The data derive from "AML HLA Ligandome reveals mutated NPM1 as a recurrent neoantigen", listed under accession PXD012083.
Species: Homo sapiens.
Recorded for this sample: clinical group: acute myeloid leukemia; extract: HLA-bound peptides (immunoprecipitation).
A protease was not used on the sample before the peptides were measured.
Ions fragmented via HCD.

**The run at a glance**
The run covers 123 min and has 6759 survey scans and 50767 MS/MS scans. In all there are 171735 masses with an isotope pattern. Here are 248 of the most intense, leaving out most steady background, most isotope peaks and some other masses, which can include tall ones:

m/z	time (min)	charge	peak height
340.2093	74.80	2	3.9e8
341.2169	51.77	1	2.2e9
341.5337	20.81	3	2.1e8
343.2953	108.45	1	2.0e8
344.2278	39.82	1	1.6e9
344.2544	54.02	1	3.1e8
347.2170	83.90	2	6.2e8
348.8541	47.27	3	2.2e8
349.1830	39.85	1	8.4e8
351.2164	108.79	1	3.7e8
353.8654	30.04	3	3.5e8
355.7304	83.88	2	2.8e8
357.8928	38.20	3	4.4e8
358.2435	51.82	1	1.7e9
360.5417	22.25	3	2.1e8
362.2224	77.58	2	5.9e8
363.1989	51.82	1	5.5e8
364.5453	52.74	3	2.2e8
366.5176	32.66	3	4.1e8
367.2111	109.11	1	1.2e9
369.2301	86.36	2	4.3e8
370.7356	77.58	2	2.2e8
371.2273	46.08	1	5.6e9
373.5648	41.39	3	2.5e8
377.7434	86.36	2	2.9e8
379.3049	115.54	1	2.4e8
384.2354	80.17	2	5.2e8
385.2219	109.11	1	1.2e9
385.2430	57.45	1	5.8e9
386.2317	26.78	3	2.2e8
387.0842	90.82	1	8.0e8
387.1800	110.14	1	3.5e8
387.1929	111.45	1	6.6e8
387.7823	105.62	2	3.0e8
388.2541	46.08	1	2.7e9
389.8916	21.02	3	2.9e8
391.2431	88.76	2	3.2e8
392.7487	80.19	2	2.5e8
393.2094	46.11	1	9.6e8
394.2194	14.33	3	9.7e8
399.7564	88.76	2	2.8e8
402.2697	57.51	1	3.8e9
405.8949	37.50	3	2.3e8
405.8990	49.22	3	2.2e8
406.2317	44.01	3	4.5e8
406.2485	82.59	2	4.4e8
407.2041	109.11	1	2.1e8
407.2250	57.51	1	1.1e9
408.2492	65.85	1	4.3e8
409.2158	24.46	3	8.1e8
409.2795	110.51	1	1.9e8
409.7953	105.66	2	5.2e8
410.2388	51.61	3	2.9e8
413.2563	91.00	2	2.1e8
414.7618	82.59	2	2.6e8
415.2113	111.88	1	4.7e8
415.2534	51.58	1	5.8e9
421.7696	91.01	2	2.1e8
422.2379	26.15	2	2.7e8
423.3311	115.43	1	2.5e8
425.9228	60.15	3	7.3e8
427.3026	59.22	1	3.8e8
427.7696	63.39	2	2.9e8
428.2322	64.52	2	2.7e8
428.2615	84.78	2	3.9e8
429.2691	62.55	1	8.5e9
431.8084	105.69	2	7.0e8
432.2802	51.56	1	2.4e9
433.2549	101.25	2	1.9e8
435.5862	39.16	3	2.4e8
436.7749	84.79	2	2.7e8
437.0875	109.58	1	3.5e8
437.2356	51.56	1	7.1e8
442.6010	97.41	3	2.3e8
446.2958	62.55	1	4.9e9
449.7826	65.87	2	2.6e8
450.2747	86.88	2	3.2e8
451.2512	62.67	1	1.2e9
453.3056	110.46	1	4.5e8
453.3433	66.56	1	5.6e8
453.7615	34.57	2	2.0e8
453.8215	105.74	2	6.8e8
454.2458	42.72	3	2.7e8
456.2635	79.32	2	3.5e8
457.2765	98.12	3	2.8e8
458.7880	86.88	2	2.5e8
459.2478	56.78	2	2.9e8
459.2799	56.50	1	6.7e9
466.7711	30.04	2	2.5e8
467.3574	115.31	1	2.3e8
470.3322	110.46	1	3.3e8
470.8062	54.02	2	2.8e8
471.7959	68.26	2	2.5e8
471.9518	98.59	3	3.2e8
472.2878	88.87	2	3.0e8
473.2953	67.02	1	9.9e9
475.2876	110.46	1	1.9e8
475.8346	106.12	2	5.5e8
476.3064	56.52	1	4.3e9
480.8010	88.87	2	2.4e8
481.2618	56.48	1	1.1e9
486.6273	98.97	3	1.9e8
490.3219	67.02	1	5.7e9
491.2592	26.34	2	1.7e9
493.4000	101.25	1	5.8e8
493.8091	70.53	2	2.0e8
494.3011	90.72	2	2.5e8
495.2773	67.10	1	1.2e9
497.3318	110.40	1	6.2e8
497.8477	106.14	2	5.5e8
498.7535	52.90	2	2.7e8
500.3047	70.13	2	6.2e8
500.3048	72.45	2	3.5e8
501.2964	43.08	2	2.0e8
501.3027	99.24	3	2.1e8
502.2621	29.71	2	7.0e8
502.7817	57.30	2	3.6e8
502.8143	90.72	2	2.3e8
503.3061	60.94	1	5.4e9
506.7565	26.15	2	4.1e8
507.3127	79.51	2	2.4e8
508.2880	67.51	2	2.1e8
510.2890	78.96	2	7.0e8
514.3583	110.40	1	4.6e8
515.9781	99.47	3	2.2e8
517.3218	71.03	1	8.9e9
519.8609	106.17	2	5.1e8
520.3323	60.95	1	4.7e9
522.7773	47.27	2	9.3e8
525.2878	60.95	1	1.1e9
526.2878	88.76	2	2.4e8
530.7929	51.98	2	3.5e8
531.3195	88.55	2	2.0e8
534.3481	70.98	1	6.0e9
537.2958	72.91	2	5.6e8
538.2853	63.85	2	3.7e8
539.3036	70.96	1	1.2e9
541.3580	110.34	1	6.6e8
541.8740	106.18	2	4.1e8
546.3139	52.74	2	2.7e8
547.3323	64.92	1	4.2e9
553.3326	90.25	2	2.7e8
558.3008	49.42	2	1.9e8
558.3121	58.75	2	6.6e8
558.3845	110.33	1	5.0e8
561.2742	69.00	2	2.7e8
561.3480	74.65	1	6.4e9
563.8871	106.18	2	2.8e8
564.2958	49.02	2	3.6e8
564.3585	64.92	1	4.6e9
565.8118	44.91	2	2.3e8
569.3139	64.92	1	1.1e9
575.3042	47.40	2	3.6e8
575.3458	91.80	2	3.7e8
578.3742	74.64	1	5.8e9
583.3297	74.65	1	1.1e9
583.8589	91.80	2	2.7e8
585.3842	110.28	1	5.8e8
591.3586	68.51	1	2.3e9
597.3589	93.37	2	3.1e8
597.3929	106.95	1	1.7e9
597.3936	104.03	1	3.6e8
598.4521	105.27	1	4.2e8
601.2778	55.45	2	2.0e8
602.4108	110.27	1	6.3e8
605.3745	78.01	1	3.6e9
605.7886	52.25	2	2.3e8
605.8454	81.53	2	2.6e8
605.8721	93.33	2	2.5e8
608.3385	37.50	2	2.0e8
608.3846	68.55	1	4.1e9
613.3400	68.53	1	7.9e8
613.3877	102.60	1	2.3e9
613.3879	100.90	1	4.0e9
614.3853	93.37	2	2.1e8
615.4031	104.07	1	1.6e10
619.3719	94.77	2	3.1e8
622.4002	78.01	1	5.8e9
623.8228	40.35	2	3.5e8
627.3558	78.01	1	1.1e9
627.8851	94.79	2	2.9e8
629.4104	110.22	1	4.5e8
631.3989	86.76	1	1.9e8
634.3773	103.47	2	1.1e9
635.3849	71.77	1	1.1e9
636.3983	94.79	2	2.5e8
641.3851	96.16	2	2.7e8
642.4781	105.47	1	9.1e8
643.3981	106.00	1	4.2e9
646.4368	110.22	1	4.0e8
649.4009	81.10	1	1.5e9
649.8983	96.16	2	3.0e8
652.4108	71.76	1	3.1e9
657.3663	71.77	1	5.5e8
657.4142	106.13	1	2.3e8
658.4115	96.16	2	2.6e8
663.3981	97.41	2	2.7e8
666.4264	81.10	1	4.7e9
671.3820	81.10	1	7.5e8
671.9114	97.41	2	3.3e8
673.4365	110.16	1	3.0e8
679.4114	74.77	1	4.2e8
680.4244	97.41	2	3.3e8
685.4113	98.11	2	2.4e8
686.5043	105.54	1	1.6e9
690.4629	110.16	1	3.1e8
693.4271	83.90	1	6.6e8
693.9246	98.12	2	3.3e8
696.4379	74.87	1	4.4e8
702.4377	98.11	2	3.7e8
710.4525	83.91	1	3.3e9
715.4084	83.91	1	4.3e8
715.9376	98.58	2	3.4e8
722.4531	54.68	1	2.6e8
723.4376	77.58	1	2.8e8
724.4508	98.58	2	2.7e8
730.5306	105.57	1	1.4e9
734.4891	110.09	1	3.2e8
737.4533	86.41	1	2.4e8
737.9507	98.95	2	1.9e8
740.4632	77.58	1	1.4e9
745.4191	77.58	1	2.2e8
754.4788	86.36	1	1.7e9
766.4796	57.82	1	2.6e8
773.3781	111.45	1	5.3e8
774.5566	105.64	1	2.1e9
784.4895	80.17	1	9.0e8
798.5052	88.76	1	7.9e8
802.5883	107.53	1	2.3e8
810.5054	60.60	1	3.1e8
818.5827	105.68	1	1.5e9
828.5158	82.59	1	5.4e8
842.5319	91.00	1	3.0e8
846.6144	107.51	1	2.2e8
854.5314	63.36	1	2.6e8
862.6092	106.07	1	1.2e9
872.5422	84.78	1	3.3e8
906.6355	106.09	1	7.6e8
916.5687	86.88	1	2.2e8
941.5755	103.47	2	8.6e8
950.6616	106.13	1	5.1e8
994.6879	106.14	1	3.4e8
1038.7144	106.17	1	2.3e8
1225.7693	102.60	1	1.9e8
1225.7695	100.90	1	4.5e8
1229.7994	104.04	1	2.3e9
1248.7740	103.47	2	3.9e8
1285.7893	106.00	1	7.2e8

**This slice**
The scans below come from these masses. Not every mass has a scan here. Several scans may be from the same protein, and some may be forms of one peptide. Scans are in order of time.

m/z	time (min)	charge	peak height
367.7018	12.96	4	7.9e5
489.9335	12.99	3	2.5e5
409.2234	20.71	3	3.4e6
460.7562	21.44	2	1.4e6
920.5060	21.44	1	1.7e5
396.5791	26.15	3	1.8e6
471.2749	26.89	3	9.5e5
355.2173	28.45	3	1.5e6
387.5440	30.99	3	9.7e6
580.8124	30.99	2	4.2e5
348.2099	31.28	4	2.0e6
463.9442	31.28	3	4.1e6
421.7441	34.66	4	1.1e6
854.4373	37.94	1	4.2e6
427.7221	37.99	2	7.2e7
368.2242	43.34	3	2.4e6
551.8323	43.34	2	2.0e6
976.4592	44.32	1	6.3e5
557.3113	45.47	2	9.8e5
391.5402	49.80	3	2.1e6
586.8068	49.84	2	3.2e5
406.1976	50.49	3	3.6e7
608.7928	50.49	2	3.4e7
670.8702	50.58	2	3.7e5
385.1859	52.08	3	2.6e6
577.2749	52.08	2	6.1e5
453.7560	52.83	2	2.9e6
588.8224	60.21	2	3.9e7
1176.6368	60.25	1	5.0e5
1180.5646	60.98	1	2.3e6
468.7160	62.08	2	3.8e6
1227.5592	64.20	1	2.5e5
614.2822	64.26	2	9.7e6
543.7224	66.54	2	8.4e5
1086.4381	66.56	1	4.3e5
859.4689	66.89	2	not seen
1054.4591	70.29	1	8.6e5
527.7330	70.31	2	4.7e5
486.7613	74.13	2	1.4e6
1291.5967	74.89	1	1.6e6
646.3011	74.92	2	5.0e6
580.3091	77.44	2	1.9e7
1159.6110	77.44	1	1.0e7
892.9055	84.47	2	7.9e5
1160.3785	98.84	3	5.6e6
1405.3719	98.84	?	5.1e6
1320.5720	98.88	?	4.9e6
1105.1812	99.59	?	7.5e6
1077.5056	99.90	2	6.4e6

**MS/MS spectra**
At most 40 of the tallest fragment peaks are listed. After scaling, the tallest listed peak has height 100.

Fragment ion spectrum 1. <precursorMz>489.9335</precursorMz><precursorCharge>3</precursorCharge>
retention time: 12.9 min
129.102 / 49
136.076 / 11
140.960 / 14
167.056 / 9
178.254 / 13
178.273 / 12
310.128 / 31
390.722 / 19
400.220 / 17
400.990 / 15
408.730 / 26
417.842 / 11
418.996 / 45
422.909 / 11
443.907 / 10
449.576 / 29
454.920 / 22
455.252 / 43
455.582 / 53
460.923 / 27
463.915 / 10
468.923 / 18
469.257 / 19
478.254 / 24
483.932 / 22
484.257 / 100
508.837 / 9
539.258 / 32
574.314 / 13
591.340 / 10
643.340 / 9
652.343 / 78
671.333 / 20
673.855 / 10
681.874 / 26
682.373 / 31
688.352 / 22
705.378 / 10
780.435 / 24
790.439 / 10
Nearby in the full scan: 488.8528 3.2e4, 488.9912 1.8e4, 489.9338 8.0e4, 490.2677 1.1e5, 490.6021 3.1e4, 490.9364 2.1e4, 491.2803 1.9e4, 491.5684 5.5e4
First choice: RMKTGNKIRYNS
Probability correct: 90%
Source protein: Large ribosomal subunit protein eL39 (RPL39, P62891) (or a close relative)
Fragment assignments: 484.257: precursor-17^3+, 652.343: y5, 539.258: y4, 682.373: b11^2+ 13C, 681.874: b11^2+, 408.730: b7^2+, 780.435: y6, 688.352: b6, 483.932: precursor-18^3+, 671.333: b6-17, 390.722: y6^2+, 400.220: b7-17^2+, 574.314: b5, 136.076: immonium Y

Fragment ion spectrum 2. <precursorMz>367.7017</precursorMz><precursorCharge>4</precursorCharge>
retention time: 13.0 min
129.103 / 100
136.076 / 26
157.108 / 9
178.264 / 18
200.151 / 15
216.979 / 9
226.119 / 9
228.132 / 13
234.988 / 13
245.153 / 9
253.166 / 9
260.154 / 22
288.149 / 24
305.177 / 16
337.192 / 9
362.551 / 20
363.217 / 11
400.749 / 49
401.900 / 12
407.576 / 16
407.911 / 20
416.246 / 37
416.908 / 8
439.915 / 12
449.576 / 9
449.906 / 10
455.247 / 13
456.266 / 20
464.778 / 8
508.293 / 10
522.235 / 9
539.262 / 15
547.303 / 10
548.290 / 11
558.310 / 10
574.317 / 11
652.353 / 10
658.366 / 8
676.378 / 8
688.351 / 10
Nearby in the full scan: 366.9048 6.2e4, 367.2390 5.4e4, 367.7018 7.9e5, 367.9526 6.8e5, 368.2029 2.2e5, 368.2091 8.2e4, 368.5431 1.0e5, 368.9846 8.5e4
The same neutral mass as scan 1, in a different charge state and at about the same time. Recurring here: scan 1's b5, b6, y4 and y5.
First choice: RMKTGNKIRYNS
Probability correct: 99%
Source protein: Large ribosomal subunit protein eL39 (RPL39, P62891) (or a close relative)
Fragment assignments: 416.246: b3, 136.076: immonium Y, 288.149: b2, 260.154: a2, 362.551: b9^3+, 456.266: b8-18^2+, 539.262: y4, 574.317: b5, 688.351: b6, 652.353: y5, 547.303: internal IRYN, 522.235: y4-17, 416.908: b10^3+

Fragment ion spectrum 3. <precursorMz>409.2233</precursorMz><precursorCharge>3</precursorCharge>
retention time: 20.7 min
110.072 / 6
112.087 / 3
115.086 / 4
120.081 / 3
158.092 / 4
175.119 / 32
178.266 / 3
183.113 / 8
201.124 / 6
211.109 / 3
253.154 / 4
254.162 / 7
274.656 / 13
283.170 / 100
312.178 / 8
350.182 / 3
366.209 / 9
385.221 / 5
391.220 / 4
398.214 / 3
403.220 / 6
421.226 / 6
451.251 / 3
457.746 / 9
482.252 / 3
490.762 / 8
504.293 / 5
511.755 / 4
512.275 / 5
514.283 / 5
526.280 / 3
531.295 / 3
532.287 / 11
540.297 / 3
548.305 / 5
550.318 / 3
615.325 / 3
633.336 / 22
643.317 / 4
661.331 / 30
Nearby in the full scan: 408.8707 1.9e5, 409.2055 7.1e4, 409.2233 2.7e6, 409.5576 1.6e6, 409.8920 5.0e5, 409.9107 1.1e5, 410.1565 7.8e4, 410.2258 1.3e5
First choice: EVRFEPRHR
Probability correct: 99%
Source protein: Refilin-B (RFLNB, Q8N5W9)
Fragment assignments: 283.170: y4^2+, 175.119: y1, 661.331: b5, 633.336: a5, 274.656: y4-17^2+, 532.287: b4, 366.209: y8^3+, 457.746: b7^2+, 490.762: y7-17^2+, 312.178: y2, 254.162: internal PR, 403.220: precursor-18^3+, 201.124: a2, 110.072: immonium H, 421.226: y6^2+, 548.305: y4-17, 385.221: b3, 504.293: a4, 514.283: b4-18, 643.317: b5-18, 391.220: internal PRH, 158.092: y1-17, 120.081: immonium F, 540.297: y8-17^2+, 526.280: b8^2+, 451.251: y3-17, 211.109: b2-18, 112.087: immonium R-17

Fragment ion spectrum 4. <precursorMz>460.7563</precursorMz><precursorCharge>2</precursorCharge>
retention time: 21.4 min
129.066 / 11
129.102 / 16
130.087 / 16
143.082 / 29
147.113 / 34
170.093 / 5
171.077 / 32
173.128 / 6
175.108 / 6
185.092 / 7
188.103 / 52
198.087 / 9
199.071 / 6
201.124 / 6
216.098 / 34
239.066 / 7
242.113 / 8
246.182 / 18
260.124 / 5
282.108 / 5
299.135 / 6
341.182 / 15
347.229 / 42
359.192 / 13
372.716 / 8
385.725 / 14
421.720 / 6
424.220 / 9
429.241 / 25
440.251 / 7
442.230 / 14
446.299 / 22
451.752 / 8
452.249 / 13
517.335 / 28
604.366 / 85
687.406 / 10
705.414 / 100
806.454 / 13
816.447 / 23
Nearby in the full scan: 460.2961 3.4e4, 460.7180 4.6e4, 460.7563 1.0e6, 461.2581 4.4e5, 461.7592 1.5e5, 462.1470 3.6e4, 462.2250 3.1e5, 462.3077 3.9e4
First choice: NTTSAVTVK
Probability correct: 99%
Source protein: Large ribosomal subunit protein eL43 (RPL37A, P61513)
Fragment assignments: 705.414: y7, 604.366: y6, 188.103: a2, 347.229: y3, 216.098: b2, 147.113: y1, 517.335: y5, 446.299: y4, 246.182: y2, 129.102: y1-18, 130.087: y1-17, 359.192: internal TSAV, 687.406: y7-18, 198.087: b2-18, 451.752: precursor-18^2+, 242.113: internal TSA-18, 299.135: b3-18, 201.124: internal VT, 173.128: internal VT-28, 199.071: b2-17, 260.124: internal TSA

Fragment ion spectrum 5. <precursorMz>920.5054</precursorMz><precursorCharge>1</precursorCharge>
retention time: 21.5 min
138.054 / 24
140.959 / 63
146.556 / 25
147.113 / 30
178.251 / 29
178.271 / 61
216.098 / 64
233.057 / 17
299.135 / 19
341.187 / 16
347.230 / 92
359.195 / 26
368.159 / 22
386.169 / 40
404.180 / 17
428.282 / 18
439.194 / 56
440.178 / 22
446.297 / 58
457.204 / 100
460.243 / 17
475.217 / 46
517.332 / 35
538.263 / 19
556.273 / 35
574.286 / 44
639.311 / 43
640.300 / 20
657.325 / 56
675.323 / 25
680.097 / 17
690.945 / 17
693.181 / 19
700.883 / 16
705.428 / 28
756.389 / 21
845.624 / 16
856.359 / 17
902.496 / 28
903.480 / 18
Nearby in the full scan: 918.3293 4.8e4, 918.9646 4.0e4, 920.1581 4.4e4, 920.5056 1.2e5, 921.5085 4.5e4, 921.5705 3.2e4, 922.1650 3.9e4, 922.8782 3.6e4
The same neutral mass as scan 4, in a different charge state and at about the same time. The peaks in common include that scan's b2, y1, y3, y4 and y5.
First choice: NTTSAVTVK
Probability correct: 99%
Source protein: Large ribosomal subunit protein eL43 (RPL37A, P61513)
Fragment assignments: 457.204: b5-18, 347.230: y3, 216.098: b2, 446.297: y4, 657.325: b7-18, 475.217: b5, 574.286: b6, 386.169: b4-18, 517.332: y5, 556.273: b6-18, 147.113: y1, 902.496: precursor-18, 359.195: internal TSAV, 675.323: b7, 756.389: b8-18, 903.480: precursor-17, 428.282: y4-18, 404.180: b4

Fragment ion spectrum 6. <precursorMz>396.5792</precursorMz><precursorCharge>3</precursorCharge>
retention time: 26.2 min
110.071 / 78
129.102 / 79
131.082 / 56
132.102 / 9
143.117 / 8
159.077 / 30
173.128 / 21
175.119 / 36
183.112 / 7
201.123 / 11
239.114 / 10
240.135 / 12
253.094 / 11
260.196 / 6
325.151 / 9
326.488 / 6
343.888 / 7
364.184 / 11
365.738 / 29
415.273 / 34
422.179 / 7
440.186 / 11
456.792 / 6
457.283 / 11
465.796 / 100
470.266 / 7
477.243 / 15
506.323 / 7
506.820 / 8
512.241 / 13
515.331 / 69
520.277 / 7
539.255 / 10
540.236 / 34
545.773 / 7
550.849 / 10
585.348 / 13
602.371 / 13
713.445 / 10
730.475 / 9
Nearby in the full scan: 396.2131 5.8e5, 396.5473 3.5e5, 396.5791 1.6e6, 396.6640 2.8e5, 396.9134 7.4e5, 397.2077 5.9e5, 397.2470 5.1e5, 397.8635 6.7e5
First choice: SAVTVKSAIRR
Probability correct: 99%
Source protein: Large ribosomal subunit protein eL43 (RPL37A, P61513)
Fragment assignments: 465.796: y8^2+, 515.331: y9^2+, 131.082: a2, 175.119: y1, 415.273: y7^2+, 159.077: b2, 365.738: y6^2+, 173.128: internal VT-28, 585.348: y5-17, 602.371: y5, 240.135: b3-18, 457.283: y8-17^2+, 201.123: internal VT, 713.445: y6-17, 550.849: y10^2+, 730.475: y6, 506.820: y9-17^2+, 506.323: y9-18^2+, 343.888: y9^3+, 183.112: internal VT-18, 456.792: y8-18^2+

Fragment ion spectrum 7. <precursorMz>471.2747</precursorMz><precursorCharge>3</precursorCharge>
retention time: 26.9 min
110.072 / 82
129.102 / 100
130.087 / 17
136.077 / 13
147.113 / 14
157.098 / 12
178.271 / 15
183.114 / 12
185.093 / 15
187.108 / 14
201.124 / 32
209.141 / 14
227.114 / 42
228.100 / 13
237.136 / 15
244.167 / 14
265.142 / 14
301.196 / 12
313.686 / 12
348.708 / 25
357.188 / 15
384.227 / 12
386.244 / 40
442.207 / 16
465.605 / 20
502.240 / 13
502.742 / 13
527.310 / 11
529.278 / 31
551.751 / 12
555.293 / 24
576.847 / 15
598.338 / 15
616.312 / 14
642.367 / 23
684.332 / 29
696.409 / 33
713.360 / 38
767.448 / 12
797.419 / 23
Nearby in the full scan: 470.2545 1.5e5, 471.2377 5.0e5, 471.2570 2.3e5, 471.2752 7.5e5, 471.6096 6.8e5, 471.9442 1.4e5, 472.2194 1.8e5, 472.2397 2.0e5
First choice: KMVKKIEISQHA
Probability correct: 99%
Source protein: Large ribosomal subunit protein eL43 (RPL37A, P61513)
Fragment assignments: 110.072: immonium H, 227.114: y2, 684.332: y6, 555.293: y5, 642.367: y11^2+, 797.419: y7, 465.605: precursor-17^3+, 442.207: y4, 576.847: y10^2+, 527.310: y9^2+

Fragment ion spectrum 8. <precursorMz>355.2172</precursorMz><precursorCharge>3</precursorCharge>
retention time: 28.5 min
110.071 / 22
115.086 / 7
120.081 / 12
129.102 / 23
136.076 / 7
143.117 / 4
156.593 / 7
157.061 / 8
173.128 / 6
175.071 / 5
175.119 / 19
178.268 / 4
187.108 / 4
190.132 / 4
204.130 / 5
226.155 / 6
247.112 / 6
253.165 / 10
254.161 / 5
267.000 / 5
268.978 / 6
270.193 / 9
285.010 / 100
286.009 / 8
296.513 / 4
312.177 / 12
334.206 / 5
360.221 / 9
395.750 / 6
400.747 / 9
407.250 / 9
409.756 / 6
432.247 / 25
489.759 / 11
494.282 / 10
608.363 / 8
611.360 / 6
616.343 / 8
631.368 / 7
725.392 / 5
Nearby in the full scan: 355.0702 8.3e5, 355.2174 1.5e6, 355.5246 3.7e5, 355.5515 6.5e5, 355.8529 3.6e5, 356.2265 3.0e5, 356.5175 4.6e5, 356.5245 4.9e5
First choice: IRHSPKVNL
Probability correct: 98%
Source protein: F-box/LRR-repeat protein 3 (FBXL3, Q9UKT7)
Fragment assignments: 110.071: immonium H, 494.282: b4, 253.165: b2-17, 270.193: b2, 400.747: b7-18^2+, 360.221: b6^2+, 407.250: b3, 409.756: b7^2+, 204.130: b3^2+

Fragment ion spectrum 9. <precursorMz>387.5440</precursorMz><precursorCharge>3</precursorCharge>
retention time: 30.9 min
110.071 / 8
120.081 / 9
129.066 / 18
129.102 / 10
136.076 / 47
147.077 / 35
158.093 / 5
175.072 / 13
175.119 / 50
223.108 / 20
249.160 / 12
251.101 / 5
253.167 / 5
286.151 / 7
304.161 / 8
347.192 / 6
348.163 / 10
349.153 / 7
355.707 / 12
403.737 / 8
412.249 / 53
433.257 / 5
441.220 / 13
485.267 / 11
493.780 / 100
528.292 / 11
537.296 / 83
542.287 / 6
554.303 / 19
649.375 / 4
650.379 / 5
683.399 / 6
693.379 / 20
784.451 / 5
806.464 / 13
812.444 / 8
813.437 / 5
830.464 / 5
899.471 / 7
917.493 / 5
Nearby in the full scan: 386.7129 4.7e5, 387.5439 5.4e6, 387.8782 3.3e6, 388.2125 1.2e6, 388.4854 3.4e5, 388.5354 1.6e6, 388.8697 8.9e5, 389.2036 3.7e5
First choice: SSYIRIHER
Probability correct: 90%
Next best: SSYLRIHER, 10%
Source protein: Zinc finger protein 627 (ZNF627, Q7L945) (or a close relative)
Fragment assignments (first sequence): 493.780: y7^2+, 537.296: y8^2+, 412.249: y6^2+, 175.119: y1, 136.076: immonium Y, 147.077: a2, 693.379: y5-17, 223.108: internal SY-28, 554.303: y4, 441.220: y3, 806.464: y6-17, 175.072: b2, 355.707: y5^2+, 528.292: y8-18^2+, 485.267: y7-17^2+, 304.161: y2, 403.737: y6-17^2+, 110.071: immonium H, 286.151: y2-18, 347.192: y5-17^2+, 433.257: internal YIR, 251.101: internal SY, 158.093: y1-17

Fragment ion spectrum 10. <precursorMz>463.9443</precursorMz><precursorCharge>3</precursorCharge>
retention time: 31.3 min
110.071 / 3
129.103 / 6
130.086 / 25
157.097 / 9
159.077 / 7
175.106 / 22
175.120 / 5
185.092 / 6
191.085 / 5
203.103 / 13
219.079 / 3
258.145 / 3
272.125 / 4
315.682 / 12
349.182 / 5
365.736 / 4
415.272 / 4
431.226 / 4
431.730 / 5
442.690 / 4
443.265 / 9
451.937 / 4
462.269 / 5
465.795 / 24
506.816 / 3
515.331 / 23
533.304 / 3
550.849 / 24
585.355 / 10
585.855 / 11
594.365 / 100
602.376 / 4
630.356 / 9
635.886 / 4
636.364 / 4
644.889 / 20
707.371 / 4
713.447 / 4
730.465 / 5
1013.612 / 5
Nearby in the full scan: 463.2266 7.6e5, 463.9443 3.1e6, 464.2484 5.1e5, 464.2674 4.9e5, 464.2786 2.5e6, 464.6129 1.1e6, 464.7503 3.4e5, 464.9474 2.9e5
Compared with scan 6, the neutral mass is about 202.10 Da heavier. The peaks in common include scan 6's y1, y5, y6, y6^2+, y7^2+, y8^2+, y9^2+ and y10^2+.
First choice: TTSAVTVKSAIRR
Probability correct: 99%
Source protein: Large ribosomal subunit protein eL43 (RPL37A, P61513)
Fragment assignments: 594.365: y11^2+, 550.849: y10^2+, 465.795: y8^2+, 515.331: y9^2+, 175.106: a2, 644.889: y12^2+, 203.103: b2, 585.855: y11-17^2+, 159.077: internal SA, 185.092: b2-18, 175.120: y1, 730.465: y6, 365.736: y6^2+, 602.376: y5, 415.272: y7^2+, 713.447: y6-17, 272.125: b3-18, 635.886: y12-18^2+, 258.145: internal SAV, 506.816: y9-17^2+

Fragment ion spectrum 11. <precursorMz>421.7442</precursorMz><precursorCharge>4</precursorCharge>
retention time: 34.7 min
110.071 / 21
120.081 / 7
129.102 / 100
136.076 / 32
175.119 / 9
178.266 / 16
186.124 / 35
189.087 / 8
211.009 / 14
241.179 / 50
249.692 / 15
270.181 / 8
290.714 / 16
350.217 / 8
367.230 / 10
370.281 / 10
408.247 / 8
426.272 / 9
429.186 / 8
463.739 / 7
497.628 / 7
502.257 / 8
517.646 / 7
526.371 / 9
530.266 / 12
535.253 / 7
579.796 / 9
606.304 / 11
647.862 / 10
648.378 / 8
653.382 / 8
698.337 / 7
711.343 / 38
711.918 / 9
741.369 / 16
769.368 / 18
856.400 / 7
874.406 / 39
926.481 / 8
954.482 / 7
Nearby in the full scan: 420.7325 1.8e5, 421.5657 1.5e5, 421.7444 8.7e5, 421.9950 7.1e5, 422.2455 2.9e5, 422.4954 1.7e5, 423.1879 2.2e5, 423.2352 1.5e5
First choice: KKVGIVGKYGTRYGAS
Probability correct: 90%
Source protein: Large ribosomal subunit protein eL43 (RPL37A, P61513)
Fragment assignments: 129.102: b2^2+, 874.406: y8, 711.343: y7, 186.124: internal GK, 136.076: immonium Y, 530.266: y10^2+, 526.371: b5, 579.796: y11^2+, 270.181: internal VGI, 856.400: y8-18

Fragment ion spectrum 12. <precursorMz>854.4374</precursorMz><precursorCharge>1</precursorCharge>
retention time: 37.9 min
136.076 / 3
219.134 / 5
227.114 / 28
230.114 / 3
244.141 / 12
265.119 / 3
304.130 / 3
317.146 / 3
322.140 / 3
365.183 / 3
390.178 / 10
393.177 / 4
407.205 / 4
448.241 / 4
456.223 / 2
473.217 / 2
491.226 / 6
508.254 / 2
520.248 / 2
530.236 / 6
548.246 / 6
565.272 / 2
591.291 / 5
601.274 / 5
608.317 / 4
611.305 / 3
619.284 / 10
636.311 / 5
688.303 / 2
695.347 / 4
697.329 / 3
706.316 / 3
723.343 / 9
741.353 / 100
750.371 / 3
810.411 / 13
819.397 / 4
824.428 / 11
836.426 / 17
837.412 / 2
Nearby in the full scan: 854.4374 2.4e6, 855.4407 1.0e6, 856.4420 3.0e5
First choice: SRYTGASL
Probability correct: 99%
Source protein: Histone deacetylase 3 (HDAC3, O15379)
Fragment assignments: 836.426: precursor-18, 244.141: b2, 619.284: b6-17, 723.343: b7, 548.246: b5-17, 491.226: b4-17, 219.134: y2, 636.311: b6, 448.241: y5, 393.177: internal YTGA, 608.317: a6, 407.205: b3, 695.347: a7, 317.146: internal TGAS, 706.316: b7-17, 230.114: internal TGA, 611.305: y6, 304.130: internal YTG-18, 322.140: internal YTG, 136.076: immonium Y, 565.272: b5, 508.254: b4, 837.412: precursor-17

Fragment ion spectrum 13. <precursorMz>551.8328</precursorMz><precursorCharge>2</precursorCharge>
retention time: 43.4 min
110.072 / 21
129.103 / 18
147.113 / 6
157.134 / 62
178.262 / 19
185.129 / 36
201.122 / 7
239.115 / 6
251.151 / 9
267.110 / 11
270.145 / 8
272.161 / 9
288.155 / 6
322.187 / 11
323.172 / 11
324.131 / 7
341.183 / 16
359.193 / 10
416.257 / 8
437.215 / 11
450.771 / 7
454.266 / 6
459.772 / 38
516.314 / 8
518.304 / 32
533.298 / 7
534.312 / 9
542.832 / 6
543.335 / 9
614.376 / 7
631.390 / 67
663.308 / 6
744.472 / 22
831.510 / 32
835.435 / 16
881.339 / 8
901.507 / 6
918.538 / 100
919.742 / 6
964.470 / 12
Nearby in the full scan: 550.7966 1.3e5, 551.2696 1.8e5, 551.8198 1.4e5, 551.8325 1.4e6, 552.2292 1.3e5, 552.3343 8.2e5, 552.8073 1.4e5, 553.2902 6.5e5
First choice: ALSSIISRQK
Probability correct: 98%
Source protein: Syntaxin-8 (STX8, Q9UNK0)
Fragment assignments: 918.538: y8, 631.390: y5, 157.134: a2, 459.772: y8^2+, 185.129: b2, 518.304: y4, 831.510: y7, 744.472: y6, 129.103: y1-18, 341.183: b4-18, 359.193: b4, 272.161: b3, 270.145: internal LSS-18, 416.257: y7^2+, 516.314: y9^2+, 201.122: internal LS, 450.771: y8-18^2+, 542.832: precursor-18^2+, 288.155: internal LSS, 901.507: y8-17, 454.266: b5-18, 147.113: y1

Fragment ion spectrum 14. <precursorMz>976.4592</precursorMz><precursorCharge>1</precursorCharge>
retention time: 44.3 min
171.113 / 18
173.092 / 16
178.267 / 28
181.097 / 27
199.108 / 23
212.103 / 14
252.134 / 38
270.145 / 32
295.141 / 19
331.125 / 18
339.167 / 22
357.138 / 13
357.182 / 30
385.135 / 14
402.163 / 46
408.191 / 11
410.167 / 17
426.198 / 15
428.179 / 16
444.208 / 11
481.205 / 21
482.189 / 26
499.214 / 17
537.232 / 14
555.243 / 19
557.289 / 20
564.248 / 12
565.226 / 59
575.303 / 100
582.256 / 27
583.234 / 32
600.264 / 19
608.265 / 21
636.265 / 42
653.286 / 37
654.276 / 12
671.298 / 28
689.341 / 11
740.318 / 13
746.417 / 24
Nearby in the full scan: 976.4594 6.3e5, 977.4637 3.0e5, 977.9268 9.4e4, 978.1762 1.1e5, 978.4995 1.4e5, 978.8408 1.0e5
First choice: ATDNPTASSL
Probability correct: 99%
Source protein: Unconventional myosin-Ig (MYO1G, B0I1T2)
Fragment assignments: 575.303: y6, 402.163: b4, 252.134: internal PTA-18, 653.286: b7-18, 270.145: internal PTA, 583.234: b6-17, 671.298: b7, 181.097: internal PT-18, 582.256: b6-18, 482.189: b5-17, 199.108: internal PT, 481.205: b5-18, 557.289: y6-18, 600.264: b6, 331.125: internal TDN, 171.113: internal PT-28, 499.214: b5, 173.092: b2, 428.179: internal TDNP, 212.103: internal NP, 740.318: b8-18, 654.276: b7-17, 444.208: internal PTASS, 689.341: y7

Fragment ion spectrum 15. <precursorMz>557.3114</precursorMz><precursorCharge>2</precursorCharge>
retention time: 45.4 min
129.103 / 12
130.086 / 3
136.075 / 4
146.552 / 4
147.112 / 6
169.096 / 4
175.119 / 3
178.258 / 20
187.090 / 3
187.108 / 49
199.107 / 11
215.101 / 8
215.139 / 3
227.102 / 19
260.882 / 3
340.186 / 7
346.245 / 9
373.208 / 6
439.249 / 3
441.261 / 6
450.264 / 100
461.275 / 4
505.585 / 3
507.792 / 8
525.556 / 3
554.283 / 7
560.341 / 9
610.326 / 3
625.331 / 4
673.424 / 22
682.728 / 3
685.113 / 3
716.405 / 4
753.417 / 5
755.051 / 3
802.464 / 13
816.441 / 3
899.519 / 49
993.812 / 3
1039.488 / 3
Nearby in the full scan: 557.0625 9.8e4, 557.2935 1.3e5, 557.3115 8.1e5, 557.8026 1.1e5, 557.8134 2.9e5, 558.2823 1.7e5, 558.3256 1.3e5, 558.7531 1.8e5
First choice: DVPELVDAKK
Probability correct: 99%
Source protein: Refilin-B (RFLNB, Q8N5W9)
Fragment assignments: 450.264: y8^2+, 187.108: a2, 899.519: y8, 673.424: y6, 227.102: internal PE, 802.464: y7, 129.103: y1-18, 199.107: internal PE-28, 346.245: y3, 560.341: y5, 215.101: b2, 554.283: b5, 340.186: internal PEL, 441.261: y8-18^2+, 147.112: y1, 461.275: y4, 130.086: y1-17

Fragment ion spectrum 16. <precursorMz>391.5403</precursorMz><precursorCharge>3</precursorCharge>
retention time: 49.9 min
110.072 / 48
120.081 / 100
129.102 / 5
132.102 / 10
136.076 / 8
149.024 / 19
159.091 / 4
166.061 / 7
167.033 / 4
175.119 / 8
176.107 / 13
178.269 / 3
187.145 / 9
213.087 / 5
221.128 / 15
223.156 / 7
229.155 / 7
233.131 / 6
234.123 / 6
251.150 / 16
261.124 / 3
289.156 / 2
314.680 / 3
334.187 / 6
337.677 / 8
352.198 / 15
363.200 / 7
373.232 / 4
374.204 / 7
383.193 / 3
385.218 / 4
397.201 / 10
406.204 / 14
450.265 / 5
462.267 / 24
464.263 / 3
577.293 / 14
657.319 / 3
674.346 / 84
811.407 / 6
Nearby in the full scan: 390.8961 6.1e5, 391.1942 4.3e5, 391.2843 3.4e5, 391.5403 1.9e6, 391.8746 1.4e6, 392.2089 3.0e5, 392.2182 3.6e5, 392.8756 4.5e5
First choice: FTLHPDVSTR
Probability correct: 99%
Source protein: Histone deacetylase 3 (HDAC3, O15379)
Fragment assignments: 120.081: immonium F, 674.346: y6, 110.072: immonium H, 462.267: y4, 251.150: internal LH, 352.198: internal TLH, 221.128: a2, 406.204: y7^2+, 577.293: y5, 397.201: y7-18^2+, 175.119: y1, 337.677: y6^2+, 223.156: internal LH-28, 363.200: y3, 811.407: y7, 334.187: internal TLH-18, 213.087: internal PD, 657.319: y6-17

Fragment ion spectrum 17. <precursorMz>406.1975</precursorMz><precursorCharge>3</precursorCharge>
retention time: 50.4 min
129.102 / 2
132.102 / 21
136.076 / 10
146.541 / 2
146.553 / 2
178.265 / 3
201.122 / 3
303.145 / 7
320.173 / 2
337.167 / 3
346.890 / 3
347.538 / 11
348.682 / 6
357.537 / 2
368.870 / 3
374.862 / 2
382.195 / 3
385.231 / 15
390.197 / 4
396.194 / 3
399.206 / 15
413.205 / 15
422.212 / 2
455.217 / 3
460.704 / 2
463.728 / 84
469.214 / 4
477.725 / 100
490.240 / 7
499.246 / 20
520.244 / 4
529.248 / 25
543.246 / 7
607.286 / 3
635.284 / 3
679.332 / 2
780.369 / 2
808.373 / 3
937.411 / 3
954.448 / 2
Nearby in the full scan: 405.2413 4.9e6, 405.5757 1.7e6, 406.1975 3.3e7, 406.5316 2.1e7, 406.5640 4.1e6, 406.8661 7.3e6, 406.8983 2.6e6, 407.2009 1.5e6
First choice: YRYGREEML
Probability correct: 99%
Source protein: GRB10-interacting GYF protein 2 (GIGYF2, Q6Y7W6) (or a close relative)
Fragment assignments: 477.725: b7^2+, 132.102: y1, 413.205: b6^2+, 136.076: immonium Y, 543.246: b8^2+, 303.145: b2-17, 348.682: b5^2+, 469.214: b7-17^2+, 808.373: b6-17, 937.411: b7-17, 320.173: b2, 679.332: b5-17, 954.448: b7

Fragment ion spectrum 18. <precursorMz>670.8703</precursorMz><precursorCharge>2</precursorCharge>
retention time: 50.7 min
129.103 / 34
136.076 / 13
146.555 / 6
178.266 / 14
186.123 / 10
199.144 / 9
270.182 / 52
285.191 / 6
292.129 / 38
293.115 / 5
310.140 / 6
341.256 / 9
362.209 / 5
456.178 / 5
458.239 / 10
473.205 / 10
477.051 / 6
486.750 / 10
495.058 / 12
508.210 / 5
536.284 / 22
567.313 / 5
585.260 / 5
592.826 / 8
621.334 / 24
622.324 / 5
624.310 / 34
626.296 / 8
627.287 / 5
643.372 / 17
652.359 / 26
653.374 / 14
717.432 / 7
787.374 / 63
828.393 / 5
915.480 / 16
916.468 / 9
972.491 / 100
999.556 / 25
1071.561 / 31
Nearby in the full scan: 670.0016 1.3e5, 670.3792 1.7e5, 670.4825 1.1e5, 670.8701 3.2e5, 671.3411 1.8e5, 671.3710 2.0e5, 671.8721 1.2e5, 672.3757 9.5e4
First choice: VGIVGKYGTRYGA
Probability correct: 99%
Source protein: Large ribosomal subunit protein eL43 (RPL37A, P61513)
Fragment assignments: 972.491: y9, 787.374: y7, 270.182: b3, 292.129: y3-18, 624.310: y6, 129.103: a2, 1071.561: y10, 621.334: y12^2+, 536.284: y10^2+, 136.076: immonium Y, 486.750: y9^2+, 186.123: internal GK, 458.239: y8^2+, 592.826: y11^2+, 717.432: b7, 310.140: y3, 285.191: internal VGK

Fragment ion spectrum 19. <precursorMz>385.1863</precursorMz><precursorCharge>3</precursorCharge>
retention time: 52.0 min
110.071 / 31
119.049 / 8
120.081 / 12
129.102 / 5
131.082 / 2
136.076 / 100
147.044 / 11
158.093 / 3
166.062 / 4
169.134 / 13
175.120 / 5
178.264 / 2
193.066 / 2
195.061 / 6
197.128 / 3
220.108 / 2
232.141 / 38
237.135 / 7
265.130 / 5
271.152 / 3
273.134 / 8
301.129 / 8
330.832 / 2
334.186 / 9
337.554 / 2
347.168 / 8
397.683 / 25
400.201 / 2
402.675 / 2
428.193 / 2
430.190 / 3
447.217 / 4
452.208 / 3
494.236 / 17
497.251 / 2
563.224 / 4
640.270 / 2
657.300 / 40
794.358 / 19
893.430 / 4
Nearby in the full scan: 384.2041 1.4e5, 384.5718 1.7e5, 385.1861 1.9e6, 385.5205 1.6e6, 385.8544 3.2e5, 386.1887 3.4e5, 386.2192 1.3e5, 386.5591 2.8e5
First choice: YPVHYFDGR
Probability correct: 99%
Source protein: Cell cycle control protein 50A (TMEM30A, Q9NV96)
Fragment assignments: 136.076: immonium Y, 657.300: y5, 232.141: y2, 110.071: immonium H, 397.683: y6^2+, 794.358: y6, 494.236: y4, 169.134: internal PV-28, 120.081: immonium F, 334.186: internal PVH, 273.134: internal HY-28, 347.168: y3, 301.129: internal HY, 237.135: internal VH, 175.120: y1, 447.217: y7^2+, 893.430: y7, 563.224: internal HYFD, 158.093: y1-17, 197.128: internal PV, 497.251: b4, 640.270: y5-17, 330.832: y8^3+, 400.201: internal VHY

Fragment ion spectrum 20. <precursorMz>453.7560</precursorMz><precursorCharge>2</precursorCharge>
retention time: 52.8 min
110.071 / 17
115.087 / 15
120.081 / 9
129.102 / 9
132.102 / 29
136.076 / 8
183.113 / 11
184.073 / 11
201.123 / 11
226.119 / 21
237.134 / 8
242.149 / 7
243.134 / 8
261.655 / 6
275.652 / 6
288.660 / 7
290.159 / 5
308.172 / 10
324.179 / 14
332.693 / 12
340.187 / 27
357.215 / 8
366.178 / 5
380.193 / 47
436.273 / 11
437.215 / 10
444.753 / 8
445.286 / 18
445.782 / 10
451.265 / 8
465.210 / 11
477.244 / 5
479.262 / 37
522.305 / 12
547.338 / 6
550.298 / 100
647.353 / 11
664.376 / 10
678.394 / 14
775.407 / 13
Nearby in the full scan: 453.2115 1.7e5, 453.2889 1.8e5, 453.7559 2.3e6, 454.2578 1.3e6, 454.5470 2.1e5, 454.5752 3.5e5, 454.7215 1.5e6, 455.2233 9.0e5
First choice: LEHVAPQL
Probability correct: 99%
Source protein: Signal-induced proliferation-associated protein 1 (SIPA1, Q96FS4)
Fragment assignments: 550.298: b5, 380.193: b3, 479.262: b4, 132.102: y1, 340.187: y3-17, 226.119: internal PQ, 110.071: immonium H, 324.179: b6^2+, 775.407: b7, 522.305: a5, 332.693: y6^2+, 647.353: b6, 437.215: internal EHVA, 308.172: internal HVA, 664.376: y6, 243.134: b2, 451.265: a4, 237.134: internal HV, 357.215: y3, 444.753: precursor-18^2+, 242.149: y2-18, 275.652: b5^2+, 366.178: internal EHV

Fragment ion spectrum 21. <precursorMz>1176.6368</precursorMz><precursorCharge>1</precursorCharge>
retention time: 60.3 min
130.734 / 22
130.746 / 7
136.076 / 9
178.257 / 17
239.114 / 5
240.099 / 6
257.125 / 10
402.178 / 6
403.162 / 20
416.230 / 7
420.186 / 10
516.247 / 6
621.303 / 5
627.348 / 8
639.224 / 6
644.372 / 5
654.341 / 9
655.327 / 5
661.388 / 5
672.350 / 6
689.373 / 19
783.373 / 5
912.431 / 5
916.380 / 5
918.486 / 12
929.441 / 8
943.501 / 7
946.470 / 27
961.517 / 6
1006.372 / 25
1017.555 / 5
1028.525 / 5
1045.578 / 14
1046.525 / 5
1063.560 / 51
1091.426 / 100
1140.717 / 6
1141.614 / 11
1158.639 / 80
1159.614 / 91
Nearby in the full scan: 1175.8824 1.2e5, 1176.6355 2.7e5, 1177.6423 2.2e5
First choice: QQYLRQEVL
Probability correct: 99%
Source protein: Synaptosomal-associated protein 29 (SNAP29, O95721)
Fragment assignments: 1159.614: precursor-17, 1158.639: precursor-18, 946.470: b7, 689.373: b5, 420.186: b3, 257.125: b2, 136.076: immonium Y, 929.441: b7-17, 627.348: y5-17, 516.247: b4-17, 672.350: b5-17, 644.372: y5, 1028.525: b8-17

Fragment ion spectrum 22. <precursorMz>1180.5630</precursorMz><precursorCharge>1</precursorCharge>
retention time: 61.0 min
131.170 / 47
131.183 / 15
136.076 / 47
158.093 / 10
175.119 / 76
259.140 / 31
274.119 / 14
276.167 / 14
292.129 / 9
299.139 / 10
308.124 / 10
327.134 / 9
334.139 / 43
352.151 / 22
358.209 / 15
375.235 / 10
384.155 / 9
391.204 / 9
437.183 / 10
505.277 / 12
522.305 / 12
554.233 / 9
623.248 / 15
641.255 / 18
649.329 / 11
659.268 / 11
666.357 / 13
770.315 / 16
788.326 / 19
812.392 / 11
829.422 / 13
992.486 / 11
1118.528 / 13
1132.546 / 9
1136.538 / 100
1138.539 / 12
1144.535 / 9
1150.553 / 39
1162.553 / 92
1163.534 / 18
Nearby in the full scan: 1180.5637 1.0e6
First choice: STYYGSFVTR
Probability correct: 99%
Source protein: Eukaryotic translation initiation factor 3 subunit H (EIF3H, O15372)
Fragment assignments: 1162.553: precursor-18, 175.119: y1, 136.076: immonium Y, 352.151: b3, 788.326: b7-18, 641.255: b6-18, 1163.534: precursor-17, 274.119: internal GSF-18, 276.167: y2, 829.422: y7, 666.357: y6, 522.305: y4, 649.329: y6-17, 992.486: y8, 659.268: b6, 812.392: y7-17, 299.139: internal YY-28, 308.124: internal YGS, 375.235: y3, 384.155: internal YYG, 327.134: internal YY, 292.129: internal GSF

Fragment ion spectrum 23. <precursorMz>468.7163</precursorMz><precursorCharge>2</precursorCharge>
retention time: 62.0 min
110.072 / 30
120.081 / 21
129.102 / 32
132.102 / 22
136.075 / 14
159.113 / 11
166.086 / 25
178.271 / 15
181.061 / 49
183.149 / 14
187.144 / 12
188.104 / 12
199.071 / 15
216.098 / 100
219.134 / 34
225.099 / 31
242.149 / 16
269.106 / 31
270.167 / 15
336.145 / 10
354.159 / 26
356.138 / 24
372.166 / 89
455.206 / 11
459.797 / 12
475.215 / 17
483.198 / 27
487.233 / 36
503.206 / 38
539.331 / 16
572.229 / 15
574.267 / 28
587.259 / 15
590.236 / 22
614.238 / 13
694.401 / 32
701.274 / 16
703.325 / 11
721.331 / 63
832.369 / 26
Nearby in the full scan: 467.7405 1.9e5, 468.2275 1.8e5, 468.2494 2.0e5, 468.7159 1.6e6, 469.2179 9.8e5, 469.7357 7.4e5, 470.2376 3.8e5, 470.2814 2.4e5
First choice: SQFSHMSL
Probability correct: 99%
Source protein: R3H domain-containing protein 1 (R3HDM1, Q15032)
Fragment assignments: 216.098: b2, 372.166: internal FSH, 721.331: y6, 503.206: internal FSHM, 487.233: y4, 219.134: y2, 269.106: internal HM, 225.099: internal SH, 110.072: immonium H, 574.267: y5, 354.159: internal FSH-18, 832.369: y7-17, 356.138: internal SHM, 132.102: y1, 120.081: immonium F, 701.274: b6-17, 587.259: b5, 199.071: b2-17, 188.104: a2, 703.325: y6-18

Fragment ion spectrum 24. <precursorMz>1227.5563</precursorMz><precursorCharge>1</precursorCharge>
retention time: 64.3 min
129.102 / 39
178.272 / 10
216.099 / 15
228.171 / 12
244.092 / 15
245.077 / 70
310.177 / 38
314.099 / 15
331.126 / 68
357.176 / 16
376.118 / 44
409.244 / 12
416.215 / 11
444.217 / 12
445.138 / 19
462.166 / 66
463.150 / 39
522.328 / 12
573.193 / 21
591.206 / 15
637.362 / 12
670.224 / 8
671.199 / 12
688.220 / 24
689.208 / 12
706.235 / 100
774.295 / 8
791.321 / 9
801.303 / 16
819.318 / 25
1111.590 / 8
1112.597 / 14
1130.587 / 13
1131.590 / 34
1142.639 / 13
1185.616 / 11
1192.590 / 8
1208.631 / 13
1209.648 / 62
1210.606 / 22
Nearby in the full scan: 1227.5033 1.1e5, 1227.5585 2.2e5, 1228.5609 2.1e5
First choice: DEMSQDIVKY
Probability correct: 99%
Source protein: Eukaryotic translation initiation factor 3 subunit H (EIF3H, O15372)
Fragment assignments: 706.235: b6, 245.077: b2, 331.126: internal SQD, 462.166: internal MSQD, 376.118: b3, 463.150: b4, 310.177: y2, 819.318: b7, 688.220: b6-18, 573.193: b5-18, 801.303: b7-18, 357.176: internal QDI, 216.099: internal SQ, 244.092: internal QD, 591.206: b5, 228.171: internal VK, 409.244: y3, 522.328: y4, 637.362: y5, 689.208: b6-17, 791.321: a7

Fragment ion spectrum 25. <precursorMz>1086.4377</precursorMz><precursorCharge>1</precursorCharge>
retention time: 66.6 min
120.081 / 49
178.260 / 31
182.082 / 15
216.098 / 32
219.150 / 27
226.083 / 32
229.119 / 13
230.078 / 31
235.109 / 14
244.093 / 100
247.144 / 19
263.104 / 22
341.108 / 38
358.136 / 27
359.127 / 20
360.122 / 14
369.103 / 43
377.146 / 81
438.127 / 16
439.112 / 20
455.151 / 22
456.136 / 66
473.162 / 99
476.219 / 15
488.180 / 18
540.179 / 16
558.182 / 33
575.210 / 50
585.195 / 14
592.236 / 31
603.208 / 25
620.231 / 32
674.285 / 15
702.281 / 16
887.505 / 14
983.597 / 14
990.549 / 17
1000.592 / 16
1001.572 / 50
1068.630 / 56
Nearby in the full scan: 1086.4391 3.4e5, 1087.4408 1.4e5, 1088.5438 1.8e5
First choice: NENDFVEGY
Probability correct: 98%
Source protein: Chondroitin sulfate N-acetylgalactosaminyltransferase 2 (CSGALNACT2, Q8N6G5)
Fragment assignments: 244.093: b2, 473.162: b4, 377.146: internal NDF, 456.136: b4-17, 120.081: immonium F, 620.231: b5, 216.098: a2, 592.236: a5, 358.136: b3, 603.208: b5-17, 455.151: b4-18, 182.082: y1

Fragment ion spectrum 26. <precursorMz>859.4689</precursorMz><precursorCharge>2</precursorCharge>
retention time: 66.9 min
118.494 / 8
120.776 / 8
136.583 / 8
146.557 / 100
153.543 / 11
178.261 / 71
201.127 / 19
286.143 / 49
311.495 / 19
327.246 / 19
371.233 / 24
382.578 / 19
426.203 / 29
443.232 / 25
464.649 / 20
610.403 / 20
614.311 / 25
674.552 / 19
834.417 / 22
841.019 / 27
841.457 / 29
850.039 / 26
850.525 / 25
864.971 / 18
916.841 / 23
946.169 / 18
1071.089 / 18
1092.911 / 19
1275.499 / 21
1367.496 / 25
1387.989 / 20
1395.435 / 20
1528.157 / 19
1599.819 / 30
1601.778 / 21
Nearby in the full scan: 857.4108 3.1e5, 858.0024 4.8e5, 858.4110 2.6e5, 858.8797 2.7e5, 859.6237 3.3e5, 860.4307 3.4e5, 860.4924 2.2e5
First choice: none found

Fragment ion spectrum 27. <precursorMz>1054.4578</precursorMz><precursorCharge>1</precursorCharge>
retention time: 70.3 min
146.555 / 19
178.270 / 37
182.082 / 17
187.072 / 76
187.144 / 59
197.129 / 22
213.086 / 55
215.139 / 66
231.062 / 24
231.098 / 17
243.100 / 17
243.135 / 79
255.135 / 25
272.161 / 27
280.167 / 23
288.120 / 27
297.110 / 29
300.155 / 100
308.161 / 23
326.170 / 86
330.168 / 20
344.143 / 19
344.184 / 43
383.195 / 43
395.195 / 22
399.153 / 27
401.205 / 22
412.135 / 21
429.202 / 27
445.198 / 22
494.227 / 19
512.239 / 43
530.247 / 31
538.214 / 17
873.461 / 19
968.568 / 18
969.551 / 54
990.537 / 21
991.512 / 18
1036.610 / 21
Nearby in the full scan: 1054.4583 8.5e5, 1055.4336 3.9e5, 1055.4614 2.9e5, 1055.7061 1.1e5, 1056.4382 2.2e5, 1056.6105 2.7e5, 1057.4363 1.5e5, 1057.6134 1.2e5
First choice: GEIETLDDY
Probability correct: 99%
Source protein: GRB10-interacting GYF protein 2 (GIGYF2, Q6Y7W6)
Fragment assignments: 300.155: b3, 326.170: internal IET-18, 187.072: b2, 512.239: b5-18, 344.184: internal IET, 530.247: b5, 297.110: y2, 429.202: b4, 272.161: a3, 401.205: a4, 412.135: y3, 330.168: internal TLD, 182.082: y1

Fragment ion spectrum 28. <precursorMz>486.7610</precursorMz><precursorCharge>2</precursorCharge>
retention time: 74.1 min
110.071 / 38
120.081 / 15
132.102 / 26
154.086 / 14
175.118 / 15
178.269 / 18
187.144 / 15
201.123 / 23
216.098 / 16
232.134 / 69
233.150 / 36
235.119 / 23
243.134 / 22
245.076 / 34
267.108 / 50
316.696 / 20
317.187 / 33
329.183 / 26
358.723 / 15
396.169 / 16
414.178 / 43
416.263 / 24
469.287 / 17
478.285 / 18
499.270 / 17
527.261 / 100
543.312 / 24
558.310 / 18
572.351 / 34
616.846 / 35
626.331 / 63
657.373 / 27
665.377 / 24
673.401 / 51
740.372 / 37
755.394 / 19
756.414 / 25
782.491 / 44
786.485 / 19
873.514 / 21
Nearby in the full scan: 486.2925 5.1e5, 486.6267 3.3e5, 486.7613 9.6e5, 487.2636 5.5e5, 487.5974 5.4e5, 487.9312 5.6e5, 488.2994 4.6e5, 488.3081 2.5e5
First choice: HEFLVNTL
Probability correct: 99%
Source protein: R3H domain-containing protein 1 (R3HDM1, Q15032) (or a close relative)
Fragment assignments: 527.261: b4, 626.331: b5, 267.108: b2, 414.178: b3, 110.071: immonium H, 740.372: b6, 233.150: y2, 329.183: y3-18, 132.102: y1, 499.270: a4, 396.169: b3-18, 120.081: immonium F

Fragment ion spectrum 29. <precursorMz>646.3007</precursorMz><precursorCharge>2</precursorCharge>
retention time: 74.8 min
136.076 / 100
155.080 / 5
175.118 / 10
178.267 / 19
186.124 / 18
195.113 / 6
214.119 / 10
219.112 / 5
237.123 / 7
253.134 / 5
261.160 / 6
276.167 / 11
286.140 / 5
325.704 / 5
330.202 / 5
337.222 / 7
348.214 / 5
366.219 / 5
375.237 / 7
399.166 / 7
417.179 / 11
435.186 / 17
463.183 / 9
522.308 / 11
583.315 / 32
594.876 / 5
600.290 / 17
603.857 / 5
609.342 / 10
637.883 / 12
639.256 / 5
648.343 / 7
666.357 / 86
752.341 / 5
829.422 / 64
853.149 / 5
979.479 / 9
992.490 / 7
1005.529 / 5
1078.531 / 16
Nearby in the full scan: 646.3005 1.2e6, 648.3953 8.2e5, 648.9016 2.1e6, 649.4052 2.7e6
Against scan 22, this peptide measures about 111.03 Da heavier. Shared peaks include that scan's y1, y2, y3, y4, y6, y7 and y8. Shifted by that mass: that scan's b3 to 463.183 (b4 here).
First choice: (pyro)-QSTYYGSFVTR
Probability correct: 99%
Source protein: Eukaryotic translation initiation factor 3 subunit H (EIF3H, O15372)
Fragment assignments: 136.076: immonium Y, 666.357: y6, 829.422: y7, 435.186: a4, 522.308: y4, 276.167: y2, 609.342: y5, 175.118: y1, 463.183: b4, 648.343: y6-18, 375.237: y3, 992.490: y8

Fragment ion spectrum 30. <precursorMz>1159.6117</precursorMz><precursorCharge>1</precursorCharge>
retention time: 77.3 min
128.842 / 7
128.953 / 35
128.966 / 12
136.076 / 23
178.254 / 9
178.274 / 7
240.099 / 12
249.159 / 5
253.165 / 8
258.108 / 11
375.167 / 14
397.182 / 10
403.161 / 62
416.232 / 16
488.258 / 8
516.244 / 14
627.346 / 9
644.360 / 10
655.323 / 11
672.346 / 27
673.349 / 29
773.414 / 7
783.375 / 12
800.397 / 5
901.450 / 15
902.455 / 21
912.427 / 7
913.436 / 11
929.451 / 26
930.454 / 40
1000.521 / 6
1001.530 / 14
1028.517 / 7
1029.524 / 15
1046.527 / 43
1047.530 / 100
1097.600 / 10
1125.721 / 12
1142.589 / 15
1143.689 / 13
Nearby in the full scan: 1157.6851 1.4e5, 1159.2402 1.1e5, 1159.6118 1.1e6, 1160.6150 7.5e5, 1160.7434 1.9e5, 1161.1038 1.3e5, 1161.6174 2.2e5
Relative to scan 21, the neutral mass is about 17.03 Da lighter. Recurring here: scan 21's y5. Moved by the same mass: that scan's b2 to 240.099, b3 to 403.161, b5 to 672.346, b7 to 929.451.
First choice: (pyro)-QQYLRQEVL
Probability correct: 99%
Source protein: Synaptosomal-associated protein 29 (SNAP29, O95721)
Fragment assignments: 403.161: b3, 672.346: b5, 929.451: b7, 136.076: immonium Y, 901.450: a7, 1142.589: precursor-17, 516.244: b4, 375.167: a3, 240.099: b2, 783.375: b6-17, 655.323: b5-17, 644.360: y5, 627.346: y5-17, 1028.517: b8, 912.427: b7-17, 1000.521: a8, 800.397: b6

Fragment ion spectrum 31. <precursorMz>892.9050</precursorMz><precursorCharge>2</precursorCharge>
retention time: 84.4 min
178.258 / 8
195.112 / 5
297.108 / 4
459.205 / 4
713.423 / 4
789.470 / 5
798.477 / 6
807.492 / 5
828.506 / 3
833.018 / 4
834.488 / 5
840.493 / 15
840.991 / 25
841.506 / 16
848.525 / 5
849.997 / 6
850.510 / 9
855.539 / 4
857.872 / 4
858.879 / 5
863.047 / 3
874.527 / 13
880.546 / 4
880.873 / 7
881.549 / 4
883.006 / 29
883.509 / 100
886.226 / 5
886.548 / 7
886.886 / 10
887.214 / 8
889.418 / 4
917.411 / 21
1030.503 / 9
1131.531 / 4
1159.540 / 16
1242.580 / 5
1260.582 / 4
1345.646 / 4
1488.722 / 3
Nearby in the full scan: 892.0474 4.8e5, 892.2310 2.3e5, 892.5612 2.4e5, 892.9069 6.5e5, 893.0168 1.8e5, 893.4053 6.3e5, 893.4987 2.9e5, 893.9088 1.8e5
Against scan 27, the neutral mass is about 730.34 Da heavier. The peaks in common include that scan's y2. Moved by the same mass: scan 27's b2 to 917.411 (b8 here), b3 to 1030.503 (b9 here), b4 to 1159.540 (b10 here), b5 to 1260.582 (b11 here).
First choice: SERLNMGEIETLDDY
Probability correct: 90%
Source protein: GRB10-interacting GYF protein 2 (GIGYF2, Q6Y7W6)
Fragment assignments: 917.411: b8, 1159.540: b10, 1030.503: b9, 1242.580: b11-18, 1260.582: b11, 889.418: a8, 297.108: y2, 459.205: b8^2+, 1488.722: b13

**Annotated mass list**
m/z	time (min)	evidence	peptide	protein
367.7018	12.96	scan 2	RMKTGNKIRYNS	RPL39 (or a close relative)
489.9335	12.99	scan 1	RMKTGNKIRYNS	RPL39 (or a close relative)
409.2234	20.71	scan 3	EVRFEPRHR	RFLNB
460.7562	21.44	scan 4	NTTSAVTVK	RPL37A
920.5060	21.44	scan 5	NTTSAVTVK	RPL37A
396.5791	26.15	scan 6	SAVTVKSAIRR	RPL37A
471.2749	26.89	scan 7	KMVKKIEISQHA	RPL37A
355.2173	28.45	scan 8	IRHSPKVNL	FBXL3
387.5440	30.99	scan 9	SSYIRIHER	ZNF627 (or a close relative)
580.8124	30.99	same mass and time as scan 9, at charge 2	SSYIRIHER	ZNF627 (or a close relative)
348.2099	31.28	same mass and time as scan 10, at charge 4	TTSAVTVKSAIRR	RPL37A
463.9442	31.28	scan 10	TTSAVTVKSAIRR	RPL37A
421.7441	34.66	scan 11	KKVGIVGKYGTRYGAS	RPL37A
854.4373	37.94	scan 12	SRYTGASL	HDAC3
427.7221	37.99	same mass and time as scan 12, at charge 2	SRYTGASL	HDAC3
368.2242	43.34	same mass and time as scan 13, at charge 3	ALSSIISRQK	STX8
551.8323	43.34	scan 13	ALSSIISRQK	STX8
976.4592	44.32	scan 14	ATDNPTASSL	MYO1G
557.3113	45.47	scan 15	DVPELVDAKK	RFLNB
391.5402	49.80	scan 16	FTLHPDVSTR	HDAC3
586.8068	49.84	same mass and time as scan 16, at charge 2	FTLHPDVSTR	HDAC3
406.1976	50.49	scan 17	YRYGREEML	GIGYF2 (or a close relative)
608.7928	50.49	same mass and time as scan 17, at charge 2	YRYGREEML	GIGYF2 (or a close relative)
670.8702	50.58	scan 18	VGIVGKYGTRYGA	RPL37A
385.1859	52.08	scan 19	YPVHYFDGR	TMEM30A
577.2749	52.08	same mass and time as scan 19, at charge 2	YPVHYFDGR	TMEM30A
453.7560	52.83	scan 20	LEHVAPQL	SIPA1
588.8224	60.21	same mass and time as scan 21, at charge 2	QQYLRQEVL	SNAP29
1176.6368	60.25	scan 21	QQYLRQEVL	SNAP29
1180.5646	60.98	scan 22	STYYGSFVTR	EIF3H
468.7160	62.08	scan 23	SQFSHMSL	R3HDM1
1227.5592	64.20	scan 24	DEMSQDIVKY	EIF3H
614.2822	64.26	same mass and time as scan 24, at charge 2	DEMSQDIVKY	EIF3H
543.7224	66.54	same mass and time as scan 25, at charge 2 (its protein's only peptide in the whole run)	NENDFVEGY	CSGALNACT2 (rests on one peptide)
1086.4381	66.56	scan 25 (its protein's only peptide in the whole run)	NENDFVEGY	CSGALNACT2 (rests on one peptide)
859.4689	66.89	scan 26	no label	-
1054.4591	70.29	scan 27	GEIETLDDY	GIGYF2
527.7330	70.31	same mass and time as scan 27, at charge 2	GEIETLDDY	GIGYF2
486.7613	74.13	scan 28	HEFLVNTL	R3HDM1 (or a close relative)
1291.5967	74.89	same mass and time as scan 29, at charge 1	(pyro)-QSTYYGSFVTR	EIF3H
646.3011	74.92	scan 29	(pyro)-QSTYYGSFVTR	EIF3H
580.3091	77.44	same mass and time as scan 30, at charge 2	(pyro)-QQYLRQEVL	SNAP29
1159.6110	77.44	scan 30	(pyro)-QQYLRQEVL	SNAP29
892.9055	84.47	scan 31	SERLNMGEIETLDDY	GIGYF2
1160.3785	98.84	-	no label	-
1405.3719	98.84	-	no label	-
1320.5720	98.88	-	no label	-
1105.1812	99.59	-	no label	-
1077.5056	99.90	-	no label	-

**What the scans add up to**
- Scans 3 and 15: 2 peptides of Refilin-B (RFLNB, Q8N5W9). These scans cover residues 9-18 and 151-159 of its 214 residues.
- Scans 4, 5, 6, 7, 10, 11 and 18: 6 peptides of Large ribosomal subunit protein eL43 (RPL37A, P61513). These scans cover residues 6-21, 24-35 and 72-85 of its 92 residues.
- Scans 12 and 16: 2 peptides of Histone deacetylase 3 (HDAC3, O15379). These scans cover residues 105-112 and 336-345 of its 428 residues.
- Scans 17, 27 and 31: 3 peptides of GRB10-interacting GYF protein 2 (GIGYF2, Q6Y7W6). These scans cover residues 41-49 and 1285-1299 of its 1299 residues. 1 of the peptides could also come from a close relative.
- Scans 22, 24 and 29: 3 peptides of Eukaryotic translation initiation factor 3 subunit H (EIF3H, O15372). These scans cover residues 121-131 and 251-260 of its 352 residues.
- Scans 23 and 28: 2 peptides of R3H domain-containing protein 1 (R3HDM1, Q15032). These scans cover residues 154-161 and 546-553 of its 1099 residues. 1 of the peptides could also come from a close relative.